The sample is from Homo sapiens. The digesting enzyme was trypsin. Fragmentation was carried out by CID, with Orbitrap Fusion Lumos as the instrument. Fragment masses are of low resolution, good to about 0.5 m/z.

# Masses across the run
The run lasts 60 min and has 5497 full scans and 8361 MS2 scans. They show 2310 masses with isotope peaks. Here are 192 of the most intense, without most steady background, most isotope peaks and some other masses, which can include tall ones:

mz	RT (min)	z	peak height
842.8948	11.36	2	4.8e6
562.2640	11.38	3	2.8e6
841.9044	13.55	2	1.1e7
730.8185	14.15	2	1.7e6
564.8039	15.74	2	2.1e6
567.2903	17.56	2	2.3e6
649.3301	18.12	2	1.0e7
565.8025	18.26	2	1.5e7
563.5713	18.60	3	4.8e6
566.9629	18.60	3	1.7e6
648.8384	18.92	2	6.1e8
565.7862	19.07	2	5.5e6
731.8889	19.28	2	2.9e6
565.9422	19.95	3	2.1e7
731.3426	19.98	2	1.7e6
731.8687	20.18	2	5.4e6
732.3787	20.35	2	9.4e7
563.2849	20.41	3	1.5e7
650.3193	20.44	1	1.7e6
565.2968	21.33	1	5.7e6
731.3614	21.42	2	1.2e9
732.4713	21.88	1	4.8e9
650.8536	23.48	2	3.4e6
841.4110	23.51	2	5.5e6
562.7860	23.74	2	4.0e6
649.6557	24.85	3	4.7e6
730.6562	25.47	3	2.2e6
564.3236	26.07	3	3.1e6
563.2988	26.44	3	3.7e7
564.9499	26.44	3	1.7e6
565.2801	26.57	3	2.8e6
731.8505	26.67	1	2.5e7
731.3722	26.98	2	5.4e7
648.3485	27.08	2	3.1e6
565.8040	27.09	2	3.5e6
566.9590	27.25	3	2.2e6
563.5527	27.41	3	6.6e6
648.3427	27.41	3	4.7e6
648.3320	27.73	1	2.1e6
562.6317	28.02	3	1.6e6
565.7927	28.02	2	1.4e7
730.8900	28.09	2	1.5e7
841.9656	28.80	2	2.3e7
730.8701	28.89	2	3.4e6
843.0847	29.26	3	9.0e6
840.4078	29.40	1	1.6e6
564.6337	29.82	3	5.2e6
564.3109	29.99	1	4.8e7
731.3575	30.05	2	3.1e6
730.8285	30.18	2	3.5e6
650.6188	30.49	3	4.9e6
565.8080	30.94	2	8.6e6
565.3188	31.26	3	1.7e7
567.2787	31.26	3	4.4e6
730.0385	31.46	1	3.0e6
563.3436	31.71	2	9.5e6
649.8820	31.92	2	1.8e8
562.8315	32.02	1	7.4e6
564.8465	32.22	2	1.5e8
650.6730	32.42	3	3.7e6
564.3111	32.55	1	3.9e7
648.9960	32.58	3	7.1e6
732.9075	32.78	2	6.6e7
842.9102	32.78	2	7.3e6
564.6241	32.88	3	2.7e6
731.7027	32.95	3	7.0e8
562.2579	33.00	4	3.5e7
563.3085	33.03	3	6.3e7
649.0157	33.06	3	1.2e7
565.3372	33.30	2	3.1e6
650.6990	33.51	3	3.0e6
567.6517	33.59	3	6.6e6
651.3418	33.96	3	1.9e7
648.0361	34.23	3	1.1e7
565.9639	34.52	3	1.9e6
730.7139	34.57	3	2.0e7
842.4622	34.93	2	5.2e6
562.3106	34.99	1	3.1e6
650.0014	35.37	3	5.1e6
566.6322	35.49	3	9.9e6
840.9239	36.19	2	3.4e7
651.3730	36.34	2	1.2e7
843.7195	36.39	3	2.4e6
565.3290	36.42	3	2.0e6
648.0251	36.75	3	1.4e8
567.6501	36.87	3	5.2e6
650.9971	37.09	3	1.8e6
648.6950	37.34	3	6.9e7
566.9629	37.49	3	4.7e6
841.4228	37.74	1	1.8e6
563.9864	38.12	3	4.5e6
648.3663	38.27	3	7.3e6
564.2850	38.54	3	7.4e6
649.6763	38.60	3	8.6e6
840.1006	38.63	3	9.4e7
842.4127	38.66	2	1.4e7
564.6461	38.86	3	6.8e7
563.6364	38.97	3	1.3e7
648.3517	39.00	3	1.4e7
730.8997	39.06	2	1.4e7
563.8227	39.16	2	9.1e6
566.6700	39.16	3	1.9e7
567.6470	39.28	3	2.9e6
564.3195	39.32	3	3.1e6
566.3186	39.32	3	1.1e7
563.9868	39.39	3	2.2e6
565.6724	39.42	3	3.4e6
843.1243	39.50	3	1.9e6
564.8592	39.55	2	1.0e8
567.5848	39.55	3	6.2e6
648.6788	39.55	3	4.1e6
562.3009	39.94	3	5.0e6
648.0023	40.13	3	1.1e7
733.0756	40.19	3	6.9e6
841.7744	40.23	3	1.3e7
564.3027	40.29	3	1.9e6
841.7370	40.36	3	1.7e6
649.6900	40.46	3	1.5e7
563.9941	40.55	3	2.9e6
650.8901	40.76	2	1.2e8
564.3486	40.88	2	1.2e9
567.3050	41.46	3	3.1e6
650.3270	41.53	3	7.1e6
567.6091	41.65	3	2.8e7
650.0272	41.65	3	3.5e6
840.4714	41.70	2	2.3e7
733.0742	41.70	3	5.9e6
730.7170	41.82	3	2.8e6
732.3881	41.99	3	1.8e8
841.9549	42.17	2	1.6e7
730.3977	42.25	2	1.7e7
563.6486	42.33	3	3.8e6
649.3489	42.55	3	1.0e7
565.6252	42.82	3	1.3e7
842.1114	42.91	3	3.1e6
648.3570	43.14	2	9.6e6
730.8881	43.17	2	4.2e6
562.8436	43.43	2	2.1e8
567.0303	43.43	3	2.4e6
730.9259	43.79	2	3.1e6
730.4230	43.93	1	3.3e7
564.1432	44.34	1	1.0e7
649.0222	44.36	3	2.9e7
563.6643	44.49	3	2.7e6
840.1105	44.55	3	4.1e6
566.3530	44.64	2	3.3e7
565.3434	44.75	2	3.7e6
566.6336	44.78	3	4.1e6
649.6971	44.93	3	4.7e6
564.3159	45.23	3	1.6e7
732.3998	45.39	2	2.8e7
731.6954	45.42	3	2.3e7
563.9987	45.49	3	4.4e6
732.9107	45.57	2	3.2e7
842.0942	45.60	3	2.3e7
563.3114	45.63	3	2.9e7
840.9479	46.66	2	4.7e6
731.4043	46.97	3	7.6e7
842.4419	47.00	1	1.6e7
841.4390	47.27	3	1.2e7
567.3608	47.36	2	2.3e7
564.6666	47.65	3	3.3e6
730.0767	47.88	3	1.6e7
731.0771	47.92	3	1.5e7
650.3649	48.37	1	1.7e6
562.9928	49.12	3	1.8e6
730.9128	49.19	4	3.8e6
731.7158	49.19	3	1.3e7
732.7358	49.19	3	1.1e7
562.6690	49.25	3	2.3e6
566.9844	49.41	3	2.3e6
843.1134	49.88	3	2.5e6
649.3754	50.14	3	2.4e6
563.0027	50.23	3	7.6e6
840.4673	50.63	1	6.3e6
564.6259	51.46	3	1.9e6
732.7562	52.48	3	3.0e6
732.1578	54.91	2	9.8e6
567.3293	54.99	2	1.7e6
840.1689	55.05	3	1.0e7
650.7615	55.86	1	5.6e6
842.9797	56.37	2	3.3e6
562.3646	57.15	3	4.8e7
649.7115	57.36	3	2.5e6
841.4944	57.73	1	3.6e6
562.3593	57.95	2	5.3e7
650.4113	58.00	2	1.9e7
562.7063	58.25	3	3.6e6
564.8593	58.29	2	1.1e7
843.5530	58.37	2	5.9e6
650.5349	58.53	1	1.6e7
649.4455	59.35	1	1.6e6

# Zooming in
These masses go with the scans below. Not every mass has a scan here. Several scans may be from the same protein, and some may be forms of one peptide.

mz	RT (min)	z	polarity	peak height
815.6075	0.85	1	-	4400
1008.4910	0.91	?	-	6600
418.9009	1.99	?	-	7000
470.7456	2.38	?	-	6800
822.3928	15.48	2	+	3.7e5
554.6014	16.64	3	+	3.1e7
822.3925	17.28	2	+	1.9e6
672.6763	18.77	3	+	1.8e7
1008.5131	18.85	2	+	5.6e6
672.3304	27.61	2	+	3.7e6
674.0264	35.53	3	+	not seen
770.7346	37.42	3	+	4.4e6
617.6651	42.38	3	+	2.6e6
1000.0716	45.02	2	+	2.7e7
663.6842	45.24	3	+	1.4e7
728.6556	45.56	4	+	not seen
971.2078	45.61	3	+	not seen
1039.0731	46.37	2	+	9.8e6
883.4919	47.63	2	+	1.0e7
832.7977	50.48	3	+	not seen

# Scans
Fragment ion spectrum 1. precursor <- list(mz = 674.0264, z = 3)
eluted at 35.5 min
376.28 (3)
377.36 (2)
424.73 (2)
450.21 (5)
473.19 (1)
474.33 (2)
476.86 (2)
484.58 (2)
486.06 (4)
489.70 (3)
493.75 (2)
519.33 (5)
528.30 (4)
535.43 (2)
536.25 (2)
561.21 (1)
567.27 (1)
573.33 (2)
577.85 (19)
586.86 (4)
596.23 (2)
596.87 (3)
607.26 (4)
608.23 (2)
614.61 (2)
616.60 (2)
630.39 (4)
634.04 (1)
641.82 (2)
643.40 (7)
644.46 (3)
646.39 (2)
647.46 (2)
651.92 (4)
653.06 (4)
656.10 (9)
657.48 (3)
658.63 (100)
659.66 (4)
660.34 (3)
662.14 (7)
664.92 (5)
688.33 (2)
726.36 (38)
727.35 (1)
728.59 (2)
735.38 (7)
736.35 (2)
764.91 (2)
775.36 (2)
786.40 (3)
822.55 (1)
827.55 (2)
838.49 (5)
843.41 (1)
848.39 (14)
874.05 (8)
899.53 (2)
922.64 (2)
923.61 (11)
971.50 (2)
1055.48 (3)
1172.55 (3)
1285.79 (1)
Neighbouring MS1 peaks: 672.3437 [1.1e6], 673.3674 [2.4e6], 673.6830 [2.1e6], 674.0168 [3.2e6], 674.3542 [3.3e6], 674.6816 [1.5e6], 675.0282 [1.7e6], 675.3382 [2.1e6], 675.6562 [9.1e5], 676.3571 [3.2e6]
Candidate: (+229.16)-LADEQLSSVIQDM(+15.99)AVR, 90%
Peak assignments: 528.30 is b8-H2O²⁺; 577.85 is b9-H2O²⁺; 586.86 is b9²⁺; 607.26 is y5; 630.39 is a4; 643.40 is b10²⁺; 658.63 is b4; 659.66 is b4 M+1; 735.38 is y6; 736.35 is y6 M+1; 786.40 is b5; 838.49 is b13²⁺; 848.39 is y7; 874.05 is b14²⁺; 923.61 is b15²⁺; 1172.55 is b9

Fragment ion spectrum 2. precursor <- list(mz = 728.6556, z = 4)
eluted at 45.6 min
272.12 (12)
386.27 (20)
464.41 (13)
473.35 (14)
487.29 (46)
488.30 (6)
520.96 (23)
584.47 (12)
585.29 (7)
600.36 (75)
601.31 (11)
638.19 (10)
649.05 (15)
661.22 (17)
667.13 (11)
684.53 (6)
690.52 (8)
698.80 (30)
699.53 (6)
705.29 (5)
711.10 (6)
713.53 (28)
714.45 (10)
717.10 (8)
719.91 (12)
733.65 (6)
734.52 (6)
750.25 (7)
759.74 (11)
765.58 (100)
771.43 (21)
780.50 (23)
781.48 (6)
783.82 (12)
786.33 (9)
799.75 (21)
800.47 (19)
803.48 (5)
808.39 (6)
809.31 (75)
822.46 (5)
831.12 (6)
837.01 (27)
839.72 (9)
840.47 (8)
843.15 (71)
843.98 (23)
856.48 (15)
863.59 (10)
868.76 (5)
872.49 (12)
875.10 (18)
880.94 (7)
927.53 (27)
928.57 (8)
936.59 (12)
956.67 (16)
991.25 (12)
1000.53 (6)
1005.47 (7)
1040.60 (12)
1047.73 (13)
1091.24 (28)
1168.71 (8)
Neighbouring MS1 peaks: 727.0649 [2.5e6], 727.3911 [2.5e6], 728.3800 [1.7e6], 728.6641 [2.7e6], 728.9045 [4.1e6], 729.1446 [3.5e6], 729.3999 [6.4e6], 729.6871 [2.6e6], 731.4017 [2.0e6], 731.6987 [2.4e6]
Candidate: (+229.16)-LQLPVFLQQM(+15.99)QNPESLSILTNPR, 99%
Peak assignments: 272.12 is y2; 386.27 is y3; 464.41 is b6²⁺; 487.29 is y4; 488.30 is y4 M+1; 520.96 is b7²⁺; 584.47 is b3; 600.36 is y5; 601.31 is y5 M+1; 649.05 is b9²⁺; 713.53 is y6; 714.45 is y6 M+1; 780.50 is b5; 781.48 is b5 M+1; 786.33 is b11²⁺; 800.47 is y7; 808.39 is y14²⁺; 843.15 is b12²⁺ or b20³⁺; 863.59 is y15-H2O²⁺; 872.49 is y15²⁺; 927.53 is b6 or y16-H2O²⁺; 936.59 is y16²⁺; 956.67 is b14²⁺; 991.25 is b15-H2O²⁺; 1000.53 is y9; 1040.60 is b7; 1047.73 is b16-H2O²⁺; 1091.24 is b17-H2O²⁺; 1168.71 is b8

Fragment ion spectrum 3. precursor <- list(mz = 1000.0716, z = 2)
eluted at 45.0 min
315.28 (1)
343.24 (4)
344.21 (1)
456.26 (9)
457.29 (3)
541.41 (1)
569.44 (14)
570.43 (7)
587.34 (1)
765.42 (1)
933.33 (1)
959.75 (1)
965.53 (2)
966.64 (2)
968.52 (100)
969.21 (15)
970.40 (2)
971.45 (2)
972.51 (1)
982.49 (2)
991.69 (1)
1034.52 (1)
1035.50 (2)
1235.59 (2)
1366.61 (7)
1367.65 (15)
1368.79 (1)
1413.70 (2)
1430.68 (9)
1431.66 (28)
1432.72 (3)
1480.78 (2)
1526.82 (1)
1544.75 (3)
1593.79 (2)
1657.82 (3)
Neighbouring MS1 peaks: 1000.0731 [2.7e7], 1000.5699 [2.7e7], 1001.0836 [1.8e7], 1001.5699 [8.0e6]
Candidate: (+229.16)-LLIPVAEGM(+15.99)NEIWLR, 90%
Peak assignments: 315.28 is a1; 343.24 is b1; 456.26 is b2 or y3-H2O; 541.41 is a3; 569.44 is b3; 570.43 is b3 M+1; 587.34 is y4; 1430.68 is y12

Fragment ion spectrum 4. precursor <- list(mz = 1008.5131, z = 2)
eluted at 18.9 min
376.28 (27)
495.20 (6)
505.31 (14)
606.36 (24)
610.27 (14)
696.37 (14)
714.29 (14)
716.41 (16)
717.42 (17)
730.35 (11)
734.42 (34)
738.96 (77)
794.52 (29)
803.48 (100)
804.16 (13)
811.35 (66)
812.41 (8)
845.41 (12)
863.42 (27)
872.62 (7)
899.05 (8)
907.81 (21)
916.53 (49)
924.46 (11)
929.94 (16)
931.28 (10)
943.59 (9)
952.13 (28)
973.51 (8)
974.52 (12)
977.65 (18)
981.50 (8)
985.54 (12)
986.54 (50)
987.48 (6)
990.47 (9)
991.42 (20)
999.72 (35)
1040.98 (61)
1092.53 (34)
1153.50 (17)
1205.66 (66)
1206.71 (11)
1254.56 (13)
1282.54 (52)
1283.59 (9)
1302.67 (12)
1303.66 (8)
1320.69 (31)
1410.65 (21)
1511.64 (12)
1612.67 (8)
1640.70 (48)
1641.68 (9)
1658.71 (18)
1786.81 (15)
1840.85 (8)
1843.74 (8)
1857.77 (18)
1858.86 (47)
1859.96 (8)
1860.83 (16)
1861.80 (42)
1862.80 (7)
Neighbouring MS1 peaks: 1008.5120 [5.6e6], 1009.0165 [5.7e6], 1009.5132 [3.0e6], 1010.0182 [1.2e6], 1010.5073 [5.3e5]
Candidate: (+42.01)-AAPEERDLTQEQTEK(+229.16), 99%
Peak assignments: 376.28 is y1; 505.31 is y2; 606.36 is y3; 696.37 is b6; 716.41 is y4-H2O; 717.42 is y4-NH3; 734.42 is y4; 738.96 is y10²⁺; 803.48 is y11²⁺; 811.35 is b7; 812.41 is b7 M+1; 845.41 is y5-H2O; 863.42 is y5; 916.53 is y13²⁺; 924.46 is b8; 952.13 is y14²⁺; 973.51 is y6-H2O; 974.52 is y6-NH3; 991.42 is y6; 999.72 is precursor-H2O²⁺; 1092.53 is y7; 1153.50 is b10; 1205.66 is y8; 1206.71 is y8 M+1; 1254.56 is a11; 1282.54 is b11; 1283.59 is b11 M+1; 1302.67 is y9-H2O; 1320.69 is y9; 1410.65 is b12; 1511.64 is b13; 1640.70 is b14; 1641.68 is b14 M+1

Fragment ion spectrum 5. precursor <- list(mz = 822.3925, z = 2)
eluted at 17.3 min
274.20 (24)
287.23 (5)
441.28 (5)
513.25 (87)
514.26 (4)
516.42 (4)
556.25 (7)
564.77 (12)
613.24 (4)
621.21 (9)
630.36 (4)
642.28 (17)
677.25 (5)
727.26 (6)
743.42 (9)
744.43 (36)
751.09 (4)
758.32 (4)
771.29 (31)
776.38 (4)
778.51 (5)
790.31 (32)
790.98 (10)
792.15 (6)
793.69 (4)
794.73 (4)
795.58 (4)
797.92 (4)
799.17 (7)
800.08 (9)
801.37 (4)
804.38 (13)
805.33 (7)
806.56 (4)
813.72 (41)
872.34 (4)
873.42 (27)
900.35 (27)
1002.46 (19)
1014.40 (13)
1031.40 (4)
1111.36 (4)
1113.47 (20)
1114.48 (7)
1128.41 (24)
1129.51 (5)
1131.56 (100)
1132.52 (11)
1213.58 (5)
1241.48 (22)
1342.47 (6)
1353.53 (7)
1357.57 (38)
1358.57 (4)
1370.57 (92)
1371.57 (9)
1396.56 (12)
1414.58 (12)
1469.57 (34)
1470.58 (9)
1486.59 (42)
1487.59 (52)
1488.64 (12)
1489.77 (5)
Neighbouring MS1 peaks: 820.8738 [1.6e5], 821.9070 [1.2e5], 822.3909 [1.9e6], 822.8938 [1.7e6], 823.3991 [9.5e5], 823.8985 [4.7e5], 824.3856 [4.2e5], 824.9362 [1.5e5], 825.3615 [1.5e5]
Candidate: (+229.16)-GED(-18.01)EEENNLEVR, 60% / (+229.16)-GE(-18.01)DEEENNLEVR, 30%
The doubt is over which residue is modified.
Peak assignments (top candidate): 274.20 is y2; 287.23 is b1; 513.25 is b3; 514.26 is b3 M+1; 516.42 is y4; 613.24 is y5-NH3; 630.36 is y5; 642.28 is b4; 727.26 is y6-NH3; 743.42 is a5; 744.43 is y6; 771.29 is b5; 813.72 is precursor-H2O²⁺; 872.34 is a6; 873.42 is y7; 900.35 is b6; 1002.46 is y8; 1014.40 is b7; 1111.36 is b8-NH3; 1113.47 is y9-H2O; 1128.41 is b8; 1129.51 is b8 M+1; 1131.56 is y9; 1132.52 is y9 M+1; 1213.58 is a9; 1241.48 is b9; 1353.53 is b10-NH3; 1357.57 is y11; 1358.57 is y11 M+1; 1370.57 is b10; 1371.57 is b10 M+1; 1469.57 is b11; 1470.58 is b11 M+1

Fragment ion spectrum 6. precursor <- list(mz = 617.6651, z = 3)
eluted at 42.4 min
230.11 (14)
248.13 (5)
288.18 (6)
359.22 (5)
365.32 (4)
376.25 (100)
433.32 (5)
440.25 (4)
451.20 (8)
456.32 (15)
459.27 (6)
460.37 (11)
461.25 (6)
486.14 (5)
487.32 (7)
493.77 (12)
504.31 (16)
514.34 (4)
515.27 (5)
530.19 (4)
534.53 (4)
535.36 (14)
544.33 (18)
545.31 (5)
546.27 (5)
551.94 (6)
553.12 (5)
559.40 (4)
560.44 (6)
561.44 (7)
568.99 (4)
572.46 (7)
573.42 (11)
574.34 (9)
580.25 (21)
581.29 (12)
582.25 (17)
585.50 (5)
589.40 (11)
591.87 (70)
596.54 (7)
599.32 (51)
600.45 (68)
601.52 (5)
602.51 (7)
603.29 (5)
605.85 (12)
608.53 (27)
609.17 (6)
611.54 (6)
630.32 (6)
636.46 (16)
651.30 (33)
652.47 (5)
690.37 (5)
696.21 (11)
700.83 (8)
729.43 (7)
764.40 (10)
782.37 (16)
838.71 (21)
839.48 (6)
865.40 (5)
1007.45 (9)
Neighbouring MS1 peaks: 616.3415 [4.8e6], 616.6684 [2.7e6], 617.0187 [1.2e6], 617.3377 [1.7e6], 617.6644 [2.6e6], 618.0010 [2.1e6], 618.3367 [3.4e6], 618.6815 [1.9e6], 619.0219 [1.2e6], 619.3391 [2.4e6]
Candidate: (+229.16)-TVAEVQETLAEM(+31.99)IR, 40% / none of these, 60%
Peak assignments: 288.18 is y2; 451.20 is y3; 493.77 is b7²⁺; 535.36 is b8-H2O²⁺; 544.33 is b8²⁺; 580.25 is y4; 591.87 is b9-H2O²⁺; 600.45 is b9²⁺; 630.32 is b4; 636.46 is b10²⁺; 651.30 is y5; 652.47 is y5 M+1; 700.83 is b11²⁺; 729.43 is b5; 764.40 is y6; 782.37 is b12²⁺; 865.40 is y7

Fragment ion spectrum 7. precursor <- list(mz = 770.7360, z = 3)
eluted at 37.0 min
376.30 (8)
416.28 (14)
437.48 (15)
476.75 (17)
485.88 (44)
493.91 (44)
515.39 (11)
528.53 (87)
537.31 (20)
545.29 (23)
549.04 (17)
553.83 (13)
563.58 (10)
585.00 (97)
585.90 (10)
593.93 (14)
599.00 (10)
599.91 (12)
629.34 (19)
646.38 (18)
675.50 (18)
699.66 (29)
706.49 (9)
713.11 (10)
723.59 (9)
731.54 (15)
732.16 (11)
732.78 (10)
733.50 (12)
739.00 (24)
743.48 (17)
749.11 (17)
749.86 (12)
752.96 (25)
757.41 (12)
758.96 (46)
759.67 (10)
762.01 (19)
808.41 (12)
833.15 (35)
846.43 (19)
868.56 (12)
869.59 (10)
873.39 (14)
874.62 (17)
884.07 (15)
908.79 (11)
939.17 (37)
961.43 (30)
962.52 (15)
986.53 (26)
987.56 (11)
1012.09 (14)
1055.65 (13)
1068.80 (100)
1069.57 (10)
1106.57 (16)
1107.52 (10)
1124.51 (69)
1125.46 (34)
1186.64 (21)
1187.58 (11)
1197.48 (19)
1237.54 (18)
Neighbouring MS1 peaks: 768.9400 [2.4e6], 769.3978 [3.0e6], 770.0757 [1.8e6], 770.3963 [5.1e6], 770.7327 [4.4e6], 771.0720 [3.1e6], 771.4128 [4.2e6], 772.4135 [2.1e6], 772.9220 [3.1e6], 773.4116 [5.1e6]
Candidate: (+229.16)-TLAGGPM(+15.99)ISIYDAETEQLR, 99%
Peak assignments: 416.28 is y3; 493.91 is b8²⁺; 515.39 is b3; 528.53 is b9-H2O²⁺; 537.31 is b9²⁺; 545.29 is y4; 585.00 is b10-H2O²⁺; 593.93 is b10²⁺; 629.34 is b5; 646.38 is y5; 675.50 is b11²⁺; 833.15 is b14²⁺; 846.43 is y7; 873.39 is b7; 874.62 is b15-H2O²⁺; 939.17 is b16-H2O²⁺; 961.43 is y8; 962.52 is y8 M+1; 986.53 is b8; 987.56 is b8 M+1; 1012.09 is b17²⁺; 1068.80 is b18²⁺; 1124.51 is y9; 1125.46 is y9 M+1; 1186.64 is b10; 1187.58 is b10 M+1; 1237.54 is y10

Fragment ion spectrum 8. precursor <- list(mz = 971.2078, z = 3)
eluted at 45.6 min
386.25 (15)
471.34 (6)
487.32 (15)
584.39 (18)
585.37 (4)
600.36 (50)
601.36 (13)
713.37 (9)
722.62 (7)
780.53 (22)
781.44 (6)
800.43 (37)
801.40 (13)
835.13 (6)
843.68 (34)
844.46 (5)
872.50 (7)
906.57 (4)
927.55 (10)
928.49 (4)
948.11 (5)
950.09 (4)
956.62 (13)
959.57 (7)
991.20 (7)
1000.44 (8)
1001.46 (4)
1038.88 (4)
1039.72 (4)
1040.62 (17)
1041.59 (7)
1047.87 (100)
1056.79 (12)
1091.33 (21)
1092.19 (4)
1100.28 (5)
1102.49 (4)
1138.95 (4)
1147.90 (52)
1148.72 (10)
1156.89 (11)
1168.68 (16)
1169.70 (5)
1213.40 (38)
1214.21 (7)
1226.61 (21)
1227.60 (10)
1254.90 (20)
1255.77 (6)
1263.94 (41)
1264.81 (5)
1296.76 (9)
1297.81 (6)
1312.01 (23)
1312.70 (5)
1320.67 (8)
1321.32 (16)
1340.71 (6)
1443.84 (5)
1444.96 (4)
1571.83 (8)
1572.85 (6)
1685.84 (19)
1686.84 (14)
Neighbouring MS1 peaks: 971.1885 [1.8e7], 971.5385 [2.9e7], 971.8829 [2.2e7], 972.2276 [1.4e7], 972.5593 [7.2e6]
The same neutral mass as scan 2, at another charge and at about the same time. The peaks in common include that scan's b8, b14²⁺, y3, y4, y5, y6, y7 and y15²⁺.
Candidate: (+229.16)-LQLPVFLQQM(+15.99)QNPESLSILTNPR, 99%
Peak assignments: 386.25 is y3; 471.34 is b2; 487.32 is y4; 584.39 is b3; 585.37 is b3 M+1; 600.36 is y5; 601.36 is y5 M+1; 713.37 is y6; 780.53 is b5; 781.44 is b5 M+1; 800.43 is y7; 801.40 is y7 M+1; 843.68 is b12²⁺; 872.50 is y15²⁺; 927.55 is b6; 928.49 is b6 M+1; 956.62 is b14²⁺; 991.20 is b15-H2O²⁺; 1040.62 is b7; 1041.59 is b7 M+1; 1047.87 is b16-H2O²⁺; 1056.79 is b16²⁺; 1091.33 is b17-H2O²⁺; 1100.28 is b17²⁺; 1147.90 is b18-H2O²⁺; 1156.89 is b18²⁺; 1168.68 is b8; 1169.70 is b8 M+1; 1213.40 is b19²⁺; 1226.61 is y11; 1227.60 is y11 M+1; 1254.90 is b20-H2O²⁺; 1263.94 is b20²⁺; 1296.76 is b9; 1297.81 is b9 M+1; 1320.67 is b21²⁺; 1340.71 is y12; 1443.84 is b10; 1444.96 is b10 M+1; 1571.83 is b11; 1572.85 is b11 M+1; 1685.84 is b12; 1686.84 is b12 M+1

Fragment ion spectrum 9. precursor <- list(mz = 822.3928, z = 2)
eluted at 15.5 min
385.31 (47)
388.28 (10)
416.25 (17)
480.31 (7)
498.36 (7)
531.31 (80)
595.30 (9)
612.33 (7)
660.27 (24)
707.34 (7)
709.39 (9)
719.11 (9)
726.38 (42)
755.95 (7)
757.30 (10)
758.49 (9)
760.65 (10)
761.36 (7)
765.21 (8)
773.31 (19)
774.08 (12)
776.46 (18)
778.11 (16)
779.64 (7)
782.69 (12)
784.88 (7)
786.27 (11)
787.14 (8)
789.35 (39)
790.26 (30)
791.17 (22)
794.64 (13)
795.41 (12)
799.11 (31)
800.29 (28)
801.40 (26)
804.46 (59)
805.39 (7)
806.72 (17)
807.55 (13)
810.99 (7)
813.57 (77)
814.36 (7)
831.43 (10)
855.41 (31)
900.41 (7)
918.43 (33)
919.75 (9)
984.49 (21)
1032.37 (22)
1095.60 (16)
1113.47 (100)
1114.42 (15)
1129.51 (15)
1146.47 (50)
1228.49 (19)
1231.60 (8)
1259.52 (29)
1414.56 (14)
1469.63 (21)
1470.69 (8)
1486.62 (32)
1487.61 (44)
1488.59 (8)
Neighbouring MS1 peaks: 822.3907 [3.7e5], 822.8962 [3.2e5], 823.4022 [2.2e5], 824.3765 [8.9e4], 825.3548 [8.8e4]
Candidate: (+229.16)-GEDEEENNLE(-18.01)VR, 85% / none of these, 15%
Peak assignments: 385.31 is y3; 388.28 is a2; 416.25 is b2; 480.31 is y4-H2O; 498.36 is y4; 531.31 is b3; 595.30 is y5-NH3; 612.33 is y5; 660.27 is b4; 709.39 is y6-NH3; 726.38 is y6; 761.36 is a5; 789.35 is b5; 813.57 is precursor-H2O²⁺; 855.41 is y7; 900.41 is b6-H2O; 918.43 is b6; 984.49 is y8; 1032.37 is b7; 1113.47 is y9; 1114.42 is y9 M+1; 1129.51 is b8-NH3; 1146.47 is b8; 1228.49 is y10; 1231.60 is a9; 1259.52 is b9; 1469.63 is b11; 1470.69 is b11 M+1

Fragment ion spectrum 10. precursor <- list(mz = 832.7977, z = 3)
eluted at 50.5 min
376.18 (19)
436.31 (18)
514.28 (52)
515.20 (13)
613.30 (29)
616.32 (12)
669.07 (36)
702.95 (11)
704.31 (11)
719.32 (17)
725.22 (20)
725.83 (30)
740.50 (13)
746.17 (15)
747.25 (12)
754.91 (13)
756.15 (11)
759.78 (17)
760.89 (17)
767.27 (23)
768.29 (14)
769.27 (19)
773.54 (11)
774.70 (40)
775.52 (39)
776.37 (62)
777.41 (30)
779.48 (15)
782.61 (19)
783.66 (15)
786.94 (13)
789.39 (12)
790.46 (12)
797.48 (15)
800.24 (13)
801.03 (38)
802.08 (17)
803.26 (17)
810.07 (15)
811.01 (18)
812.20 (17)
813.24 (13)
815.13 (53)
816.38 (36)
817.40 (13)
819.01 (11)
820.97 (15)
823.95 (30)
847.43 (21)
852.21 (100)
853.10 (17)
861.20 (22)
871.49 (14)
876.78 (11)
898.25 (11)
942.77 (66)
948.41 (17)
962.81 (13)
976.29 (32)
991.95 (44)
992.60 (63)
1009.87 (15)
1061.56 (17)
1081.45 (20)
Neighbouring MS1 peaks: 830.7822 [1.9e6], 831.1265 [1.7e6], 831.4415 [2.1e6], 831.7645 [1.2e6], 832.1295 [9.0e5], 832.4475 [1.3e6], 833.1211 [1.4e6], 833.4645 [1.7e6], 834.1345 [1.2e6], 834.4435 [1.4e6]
Candidate: (+229.16)-VIVAEFDSFVLVTAYVPNAGR, 90%
Peak assignments: 514.28 is y5; 515.20 is y5 M+1; 613.30 is y6; 669.07 is b10²⁺; 774.70 is b12²⁺; 776.37 is y7; 777.41 is y7 M+1; 847.43 is y8; 852.21 is b14-H2O²⁺; 861.20 is b14²⁺; 942.77 is b15²⁺ or y17²⁺; 948.41 is y9; 991.95 is b16²⁺

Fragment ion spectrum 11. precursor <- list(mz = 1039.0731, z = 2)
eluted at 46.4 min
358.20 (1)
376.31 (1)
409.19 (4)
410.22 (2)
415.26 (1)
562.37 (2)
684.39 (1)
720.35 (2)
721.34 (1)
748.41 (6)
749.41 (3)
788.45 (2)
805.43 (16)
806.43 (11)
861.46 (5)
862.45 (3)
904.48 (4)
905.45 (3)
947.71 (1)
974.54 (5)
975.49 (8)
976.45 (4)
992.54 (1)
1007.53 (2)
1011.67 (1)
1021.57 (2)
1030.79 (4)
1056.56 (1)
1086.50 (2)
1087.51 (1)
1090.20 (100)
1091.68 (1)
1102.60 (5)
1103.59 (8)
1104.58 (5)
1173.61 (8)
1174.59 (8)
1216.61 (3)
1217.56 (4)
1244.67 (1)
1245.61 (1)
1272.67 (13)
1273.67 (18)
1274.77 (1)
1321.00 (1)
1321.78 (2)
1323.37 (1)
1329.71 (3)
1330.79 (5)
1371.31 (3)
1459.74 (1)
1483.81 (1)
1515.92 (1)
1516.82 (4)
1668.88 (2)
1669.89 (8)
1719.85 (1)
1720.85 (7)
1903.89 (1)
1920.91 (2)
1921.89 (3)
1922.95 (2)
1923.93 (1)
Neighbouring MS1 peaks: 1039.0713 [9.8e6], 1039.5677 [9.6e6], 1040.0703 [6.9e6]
Candidate: (+229.16)-QGFGELLQAVPLADSFR, 99%
Peak assignments: 358.20 is b1; 409.19 is y3; 410.22 is y3 M+1; 415.26 is b2; 562.37 is b3; 748.41 is b5; 805.43 is y7; 806.43 is y7 M+1; 861.46 is b6; 862.45 is b6 M+1; 904.48 is y8; 974.54 is b7; 975.49 is y9; 976.45 is y9 M+1; 1102.60 is b8; 1103.59 is y10; 1104.58 is y10 M+1; 1173.61 is b9; 1216.61 is y11; 1272.67 is b10; 1329.71 is y12; 1668.88 is b14

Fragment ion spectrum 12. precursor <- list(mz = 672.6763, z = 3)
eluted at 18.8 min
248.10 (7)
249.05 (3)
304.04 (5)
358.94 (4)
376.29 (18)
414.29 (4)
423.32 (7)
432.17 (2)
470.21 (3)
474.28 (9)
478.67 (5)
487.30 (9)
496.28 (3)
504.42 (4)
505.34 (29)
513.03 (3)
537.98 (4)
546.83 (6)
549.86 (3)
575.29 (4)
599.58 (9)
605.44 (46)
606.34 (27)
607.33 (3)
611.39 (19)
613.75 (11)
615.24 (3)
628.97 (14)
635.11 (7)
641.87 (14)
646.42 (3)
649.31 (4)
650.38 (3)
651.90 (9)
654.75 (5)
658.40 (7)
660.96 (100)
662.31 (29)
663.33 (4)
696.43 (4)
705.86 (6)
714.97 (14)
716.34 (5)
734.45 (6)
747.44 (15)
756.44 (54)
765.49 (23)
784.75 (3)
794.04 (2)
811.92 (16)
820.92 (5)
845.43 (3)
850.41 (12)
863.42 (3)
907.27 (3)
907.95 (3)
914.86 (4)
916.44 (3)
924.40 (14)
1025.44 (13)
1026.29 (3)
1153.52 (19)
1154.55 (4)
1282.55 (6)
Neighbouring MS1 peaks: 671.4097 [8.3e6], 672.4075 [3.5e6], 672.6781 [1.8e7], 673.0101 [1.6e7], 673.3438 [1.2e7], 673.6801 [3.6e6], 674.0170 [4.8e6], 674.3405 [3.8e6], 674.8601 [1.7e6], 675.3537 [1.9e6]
Same neutral mass as scan 4, at another charge and at about the same time. Recurring here: that scan's b10, b11, y1, y2, y3, y4, y5 and y13²⁺.
Candidate: (+42.01)-AAPEERDLTQEQTEK(+229.16), 99%
Peak assignments: 376.29 is y1; 432.17 is y5²⁺; 487.30 is y2-H2O; 496.28 is y6²⁺; 505.34 is y2; 546.83 is y7²⁺; 605.44 is y13-H2O³⁺; 606.34 is y3; 607.33 is y3 M+1; 611.39 is y13³⁺; 641.87 is b11²⁺; 651.90 is y9-H2O²⁺; 660.96 is y9²⁺; 696.43 is b6; 705.86 is b12²⁺; 716.34 is y4-H2O; 734.45 is y4; 747.44 is b13-H2O²⁺; 756.44 is b13²⁺; 811.92 is b14-H2O²⁺; 820.92 is b14²⁺; 845.43 is y5-H2O; 863.42 is y5; 916.44 is y13²⁺; 924.40 is b8; 1025.44 is b9; 1026.29 is b9 M+1; 1153.52 is b10; 1154.55 is b10 M+1; 1282.55 is b11

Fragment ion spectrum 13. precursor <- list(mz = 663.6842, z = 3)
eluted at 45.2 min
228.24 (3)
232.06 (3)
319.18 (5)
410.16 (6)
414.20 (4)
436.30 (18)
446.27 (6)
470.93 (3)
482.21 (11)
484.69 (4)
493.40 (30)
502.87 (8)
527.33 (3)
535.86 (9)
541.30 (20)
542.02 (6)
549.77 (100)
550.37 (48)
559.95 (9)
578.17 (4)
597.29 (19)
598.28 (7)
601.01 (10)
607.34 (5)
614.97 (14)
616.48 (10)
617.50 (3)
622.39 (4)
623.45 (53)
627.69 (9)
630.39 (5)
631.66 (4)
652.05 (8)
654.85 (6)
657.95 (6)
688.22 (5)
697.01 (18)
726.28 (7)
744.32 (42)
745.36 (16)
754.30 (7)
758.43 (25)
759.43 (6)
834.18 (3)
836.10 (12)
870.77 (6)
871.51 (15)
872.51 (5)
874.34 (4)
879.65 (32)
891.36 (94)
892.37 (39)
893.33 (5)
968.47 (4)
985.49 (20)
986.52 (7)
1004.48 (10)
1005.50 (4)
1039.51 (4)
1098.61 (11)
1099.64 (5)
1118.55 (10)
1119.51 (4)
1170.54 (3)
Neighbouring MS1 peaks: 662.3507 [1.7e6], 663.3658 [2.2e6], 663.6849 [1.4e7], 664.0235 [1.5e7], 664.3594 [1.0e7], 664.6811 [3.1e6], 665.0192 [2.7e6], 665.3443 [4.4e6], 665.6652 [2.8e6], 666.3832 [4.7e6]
Candidate: (+229.16)-ALSEQINIFFDYSGR, 99%
Peak assignments: 232.06 is y2; 319.18 is y3; 414.20 is b2; 436.30 is b6²⁺; 446.27 is y7²⁺; 482.21 is y4; 493.40 is b7²⁺; 502.87 is y8²⁺; 541.30 is b8-H2O²⁺ or b8-NH3²⁺; 549.77 is b8²⁺; 559.95 is y9²⁺; 597.29 is y5; 598.28 is y5 M+1; 607.34 is y10-H2O²⁺; 616.48 is y10²⁺; 623.45 is b9²⁺; 630.39 is b4; 697.01 is b10²⁺; 726.28 is y6-H2O; 744.32 is y6; 745.36 is y6 M+1; 754.30 is b11²⁺; 758.43 is b5; 759.43 is b5 M+1; 836.10 is b12²⁺ or y14-H2O²⁺; 871.51 is b6; 872.51 is b6 M+1; 874.34 is y7-NH3; 879.65 is b13²⁺; 891.36 is y7; 892.37 is y7 M+1; 968.47 is b7-NH3; 985.49 is b7; 986.52 is b7 M+1; 1004.48 is y8; 1005.50 is y8 M+1; 1098.61 is b8; 1099.64 is b8 M+1; 1118.55 is y9; 1119.51 is y9 M+1

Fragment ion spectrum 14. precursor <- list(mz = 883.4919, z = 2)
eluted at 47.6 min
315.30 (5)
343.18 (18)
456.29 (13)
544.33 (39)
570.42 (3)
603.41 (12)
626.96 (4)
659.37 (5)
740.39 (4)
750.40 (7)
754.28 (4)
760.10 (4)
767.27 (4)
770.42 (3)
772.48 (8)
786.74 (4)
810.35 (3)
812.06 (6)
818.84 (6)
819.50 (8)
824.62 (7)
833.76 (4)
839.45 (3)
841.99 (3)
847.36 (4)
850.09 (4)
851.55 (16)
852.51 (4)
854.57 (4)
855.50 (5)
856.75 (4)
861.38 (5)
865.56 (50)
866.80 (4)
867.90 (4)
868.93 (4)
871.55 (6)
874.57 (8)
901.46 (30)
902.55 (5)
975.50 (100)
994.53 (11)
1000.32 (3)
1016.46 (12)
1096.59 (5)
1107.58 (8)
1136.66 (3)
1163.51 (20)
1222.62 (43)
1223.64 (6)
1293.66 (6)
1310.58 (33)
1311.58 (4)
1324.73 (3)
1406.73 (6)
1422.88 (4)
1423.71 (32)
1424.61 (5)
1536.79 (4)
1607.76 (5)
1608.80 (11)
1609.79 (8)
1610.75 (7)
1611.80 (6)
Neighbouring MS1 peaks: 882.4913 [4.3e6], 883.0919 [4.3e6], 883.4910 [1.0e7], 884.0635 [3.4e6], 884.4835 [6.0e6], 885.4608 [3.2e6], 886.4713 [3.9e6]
Candidate: (+229.16)-LIFFDEIDAIGGAR, 99%
Peak assignments: 315.30 is a1; 343.18 is b1; 456.29 is b2; 544.33 is y6; 603.41 is b3; 659.37 is y7; 750.40 is b4; 772.48 is y8; 847.36 is b5-H2O; 865.56 is b5; 874.57 is precursor-H2O²⁺; 901.46 is y9; 902.55 is y9 M+1; 994.53 is b6; 1016.46 is y10; 1107.58 is b7; 1163.51 is y11; 1222.62 is b8; 1223.64 is b8 M+1; 1293.66 is b9; 1310.58 is y12; 1311.58 is y12 M+1; 1406.73 is b10; 1423.71 is y13; 1424.61 is y13 M+1

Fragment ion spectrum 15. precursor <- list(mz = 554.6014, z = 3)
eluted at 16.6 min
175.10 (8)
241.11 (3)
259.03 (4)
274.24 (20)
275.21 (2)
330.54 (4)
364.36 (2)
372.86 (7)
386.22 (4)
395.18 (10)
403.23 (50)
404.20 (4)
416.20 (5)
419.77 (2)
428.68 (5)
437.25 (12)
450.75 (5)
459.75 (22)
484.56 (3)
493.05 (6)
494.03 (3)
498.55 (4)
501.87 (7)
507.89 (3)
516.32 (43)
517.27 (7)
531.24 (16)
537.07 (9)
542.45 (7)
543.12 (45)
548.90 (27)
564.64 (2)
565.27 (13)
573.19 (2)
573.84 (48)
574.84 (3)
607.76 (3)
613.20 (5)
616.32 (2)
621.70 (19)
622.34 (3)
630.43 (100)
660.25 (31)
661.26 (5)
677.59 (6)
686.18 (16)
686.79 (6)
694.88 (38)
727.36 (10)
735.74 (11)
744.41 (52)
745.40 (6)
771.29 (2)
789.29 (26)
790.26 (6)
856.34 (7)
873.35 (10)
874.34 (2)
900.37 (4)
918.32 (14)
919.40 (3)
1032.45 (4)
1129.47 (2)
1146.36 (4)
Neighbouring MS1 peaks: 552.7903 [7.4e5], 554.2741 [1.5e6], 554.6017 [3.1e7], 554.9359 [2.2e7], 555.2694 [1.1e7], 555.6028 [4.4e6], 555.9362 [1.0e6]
Compared with scan 9, this peptide measures about 18.01 Da heavier. The peaks in common include that scan's b2, b3, b4, b5, b6, b7 and b8. Shifted by that mass: that scan's y3 to 403.23, y4 to 516.32, y7 to 873.35.
Candidate: (+229.16)-GEDEEENNLEVR, 99%
Peak assignments: 175.10 is y1; 274.24 is y2; 372.86 is y6²⁺; 386.22 is y3-NH3; 395.18 is b5²⁺; 403.23 is y3; 404.20 is y3 M+1; 416.20 is b2; 437.25 is y7²⁺; 450.75 is b6-H2O²⁺; 459.75 is b6²⁺; 501.87 is y8²⁺; 516.32 is y4; 517.27 is y4 M+1; 531.24 is b3; 548.90 is precursor-H2O³⁺; 573.84 is b8²⁺; 621.70 is b9-H2O²⁺ or b9-NH3²⁺; 630.43 is y5 or b9²⁺; 660.25 is b4; 661.26 is b4 M+1; 694.88 is b10²⁺; 727.36 is y6-NH3; 735.74 is b11-H2O²⁺ or b11-NH3²⁺; 744.41 is y6 or b11²⁺; 771.29 is b5-H2O; 789.29 is b5; 790.26 is b5 M+1; 873.35 is y7; 874.34 is y7 M+1; 900.37 is b6-H2O; 918.32 is b6; 919.40 is b6 M+1; 1032.45 is b7; 1129.47 is b8-NH3; 1146.36 is b8

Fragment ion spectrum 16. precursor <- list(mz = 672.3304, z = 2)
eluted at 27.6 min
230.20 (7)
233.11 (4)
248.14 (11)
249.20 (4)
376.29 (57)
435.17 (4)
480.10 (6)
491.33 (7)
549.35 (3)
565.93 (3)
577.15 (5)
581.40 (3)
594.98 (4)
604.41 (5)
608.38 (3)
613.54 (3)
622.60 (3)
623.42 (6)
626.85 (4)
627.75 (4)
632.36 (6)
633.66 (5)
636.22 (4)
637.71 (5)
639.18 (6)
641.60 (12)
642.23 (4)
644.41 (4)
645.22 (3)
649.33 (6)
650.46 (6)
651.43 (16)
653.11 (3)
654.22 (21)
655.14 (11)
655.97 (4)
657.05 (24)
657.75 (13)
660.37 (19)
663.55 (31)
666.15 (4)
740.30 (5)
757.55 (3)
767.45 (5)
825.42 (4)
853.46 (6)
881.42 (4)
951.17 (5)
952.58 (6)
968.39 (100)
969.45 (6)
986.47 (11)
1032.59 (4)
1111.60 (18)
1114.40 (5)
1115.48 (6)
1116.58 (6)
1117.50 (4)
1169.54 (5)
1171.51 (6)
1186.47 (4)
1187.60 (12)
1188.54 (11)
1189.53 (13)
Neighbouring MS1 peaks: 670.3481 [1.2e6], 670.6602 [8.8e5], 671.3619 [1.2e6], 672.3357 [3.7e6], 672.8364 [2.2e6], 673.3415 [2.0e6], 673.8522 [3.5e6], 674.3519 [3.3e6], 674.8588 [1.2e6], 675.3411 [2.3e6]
Candidate: unassigned

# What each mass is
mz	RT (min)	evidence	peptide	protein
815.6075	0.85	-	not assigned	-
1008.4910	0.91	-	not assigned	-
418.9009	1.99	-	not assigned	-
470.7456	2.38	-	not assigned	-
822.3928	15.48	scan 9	(+229.16)-GEDEEENNLE(-18.01)VR	RPN1
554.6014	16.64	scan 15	(+229.16)-GEDEEENNLEVR	RPN1
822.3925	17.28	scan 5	(+229.16)-GED(-18.01)EEENNLEVR (site uncertain)	RPN1
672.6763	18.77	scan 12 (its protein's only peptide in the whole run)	(+42.01)-AAPEERDLTQEQTEK(+229.16)	FAF2 (rests on one peptide)
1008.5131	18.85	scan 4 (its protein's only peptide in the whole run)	(+42.01)-AAPEERDLTQEQTEK(+229.16)	FAF2 (rests on one peptide)
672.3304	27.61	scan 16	not assigned	-
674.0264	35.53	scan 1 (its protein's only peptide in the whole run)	(+229.16)-LADEQLSSVIQDM(+15.99)AVR	ABHD11 (rests on one peptide)
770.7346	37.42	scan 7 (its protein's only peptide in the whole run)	(+229.16)-TLAGGPM(+15.99)ISIYDAETEQLR	NTAN1 (rests on one peptide)
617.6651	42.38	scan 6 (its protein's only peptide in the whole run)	(+229.16)-TVAEVQETLAEM(+31.99)IR (only a guess)	GEMIN5, if the peptide is right (rests on one peptide)
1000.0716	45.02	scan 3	(+229.16)-LLIPVAEGM(+15.99)NEIWLR	FERMT2
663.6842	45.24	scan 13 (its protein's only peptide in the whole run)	(+229.16)-ALSEQINIFFDYSGR	DYNC1I2 (rests on one peptide)
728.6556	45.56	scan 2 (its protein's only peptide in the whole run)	(+229.16)-LQLPVFLQQM(+15.99)QNPESLSILTNPR	UBQLN4 (rests on one peptide)
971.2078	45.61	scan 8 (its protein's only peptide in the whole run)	(+229.16)-LQLPVFLQQM(+15.99)QNPESLSILTNPR	UBQLN4 (rests on one peptide)
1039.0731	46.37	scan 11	(+229.16)-QGFGELLQAVPLADSFR	APEX1
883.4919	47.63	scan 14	(+229.16)-LIFFDEIDAIGGAR	PSMC2
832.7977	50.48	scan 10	(+229.16)-VIVAEFDSFVLVTAYVPNAGR	APEX1

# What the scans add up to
- Scans 10 and 11: 2 peptides of DNA repair nuclease/redox regulator APEX1 (APEX1, P27695). These scans cover residues 157-177 and 238-254 of its 318 residues.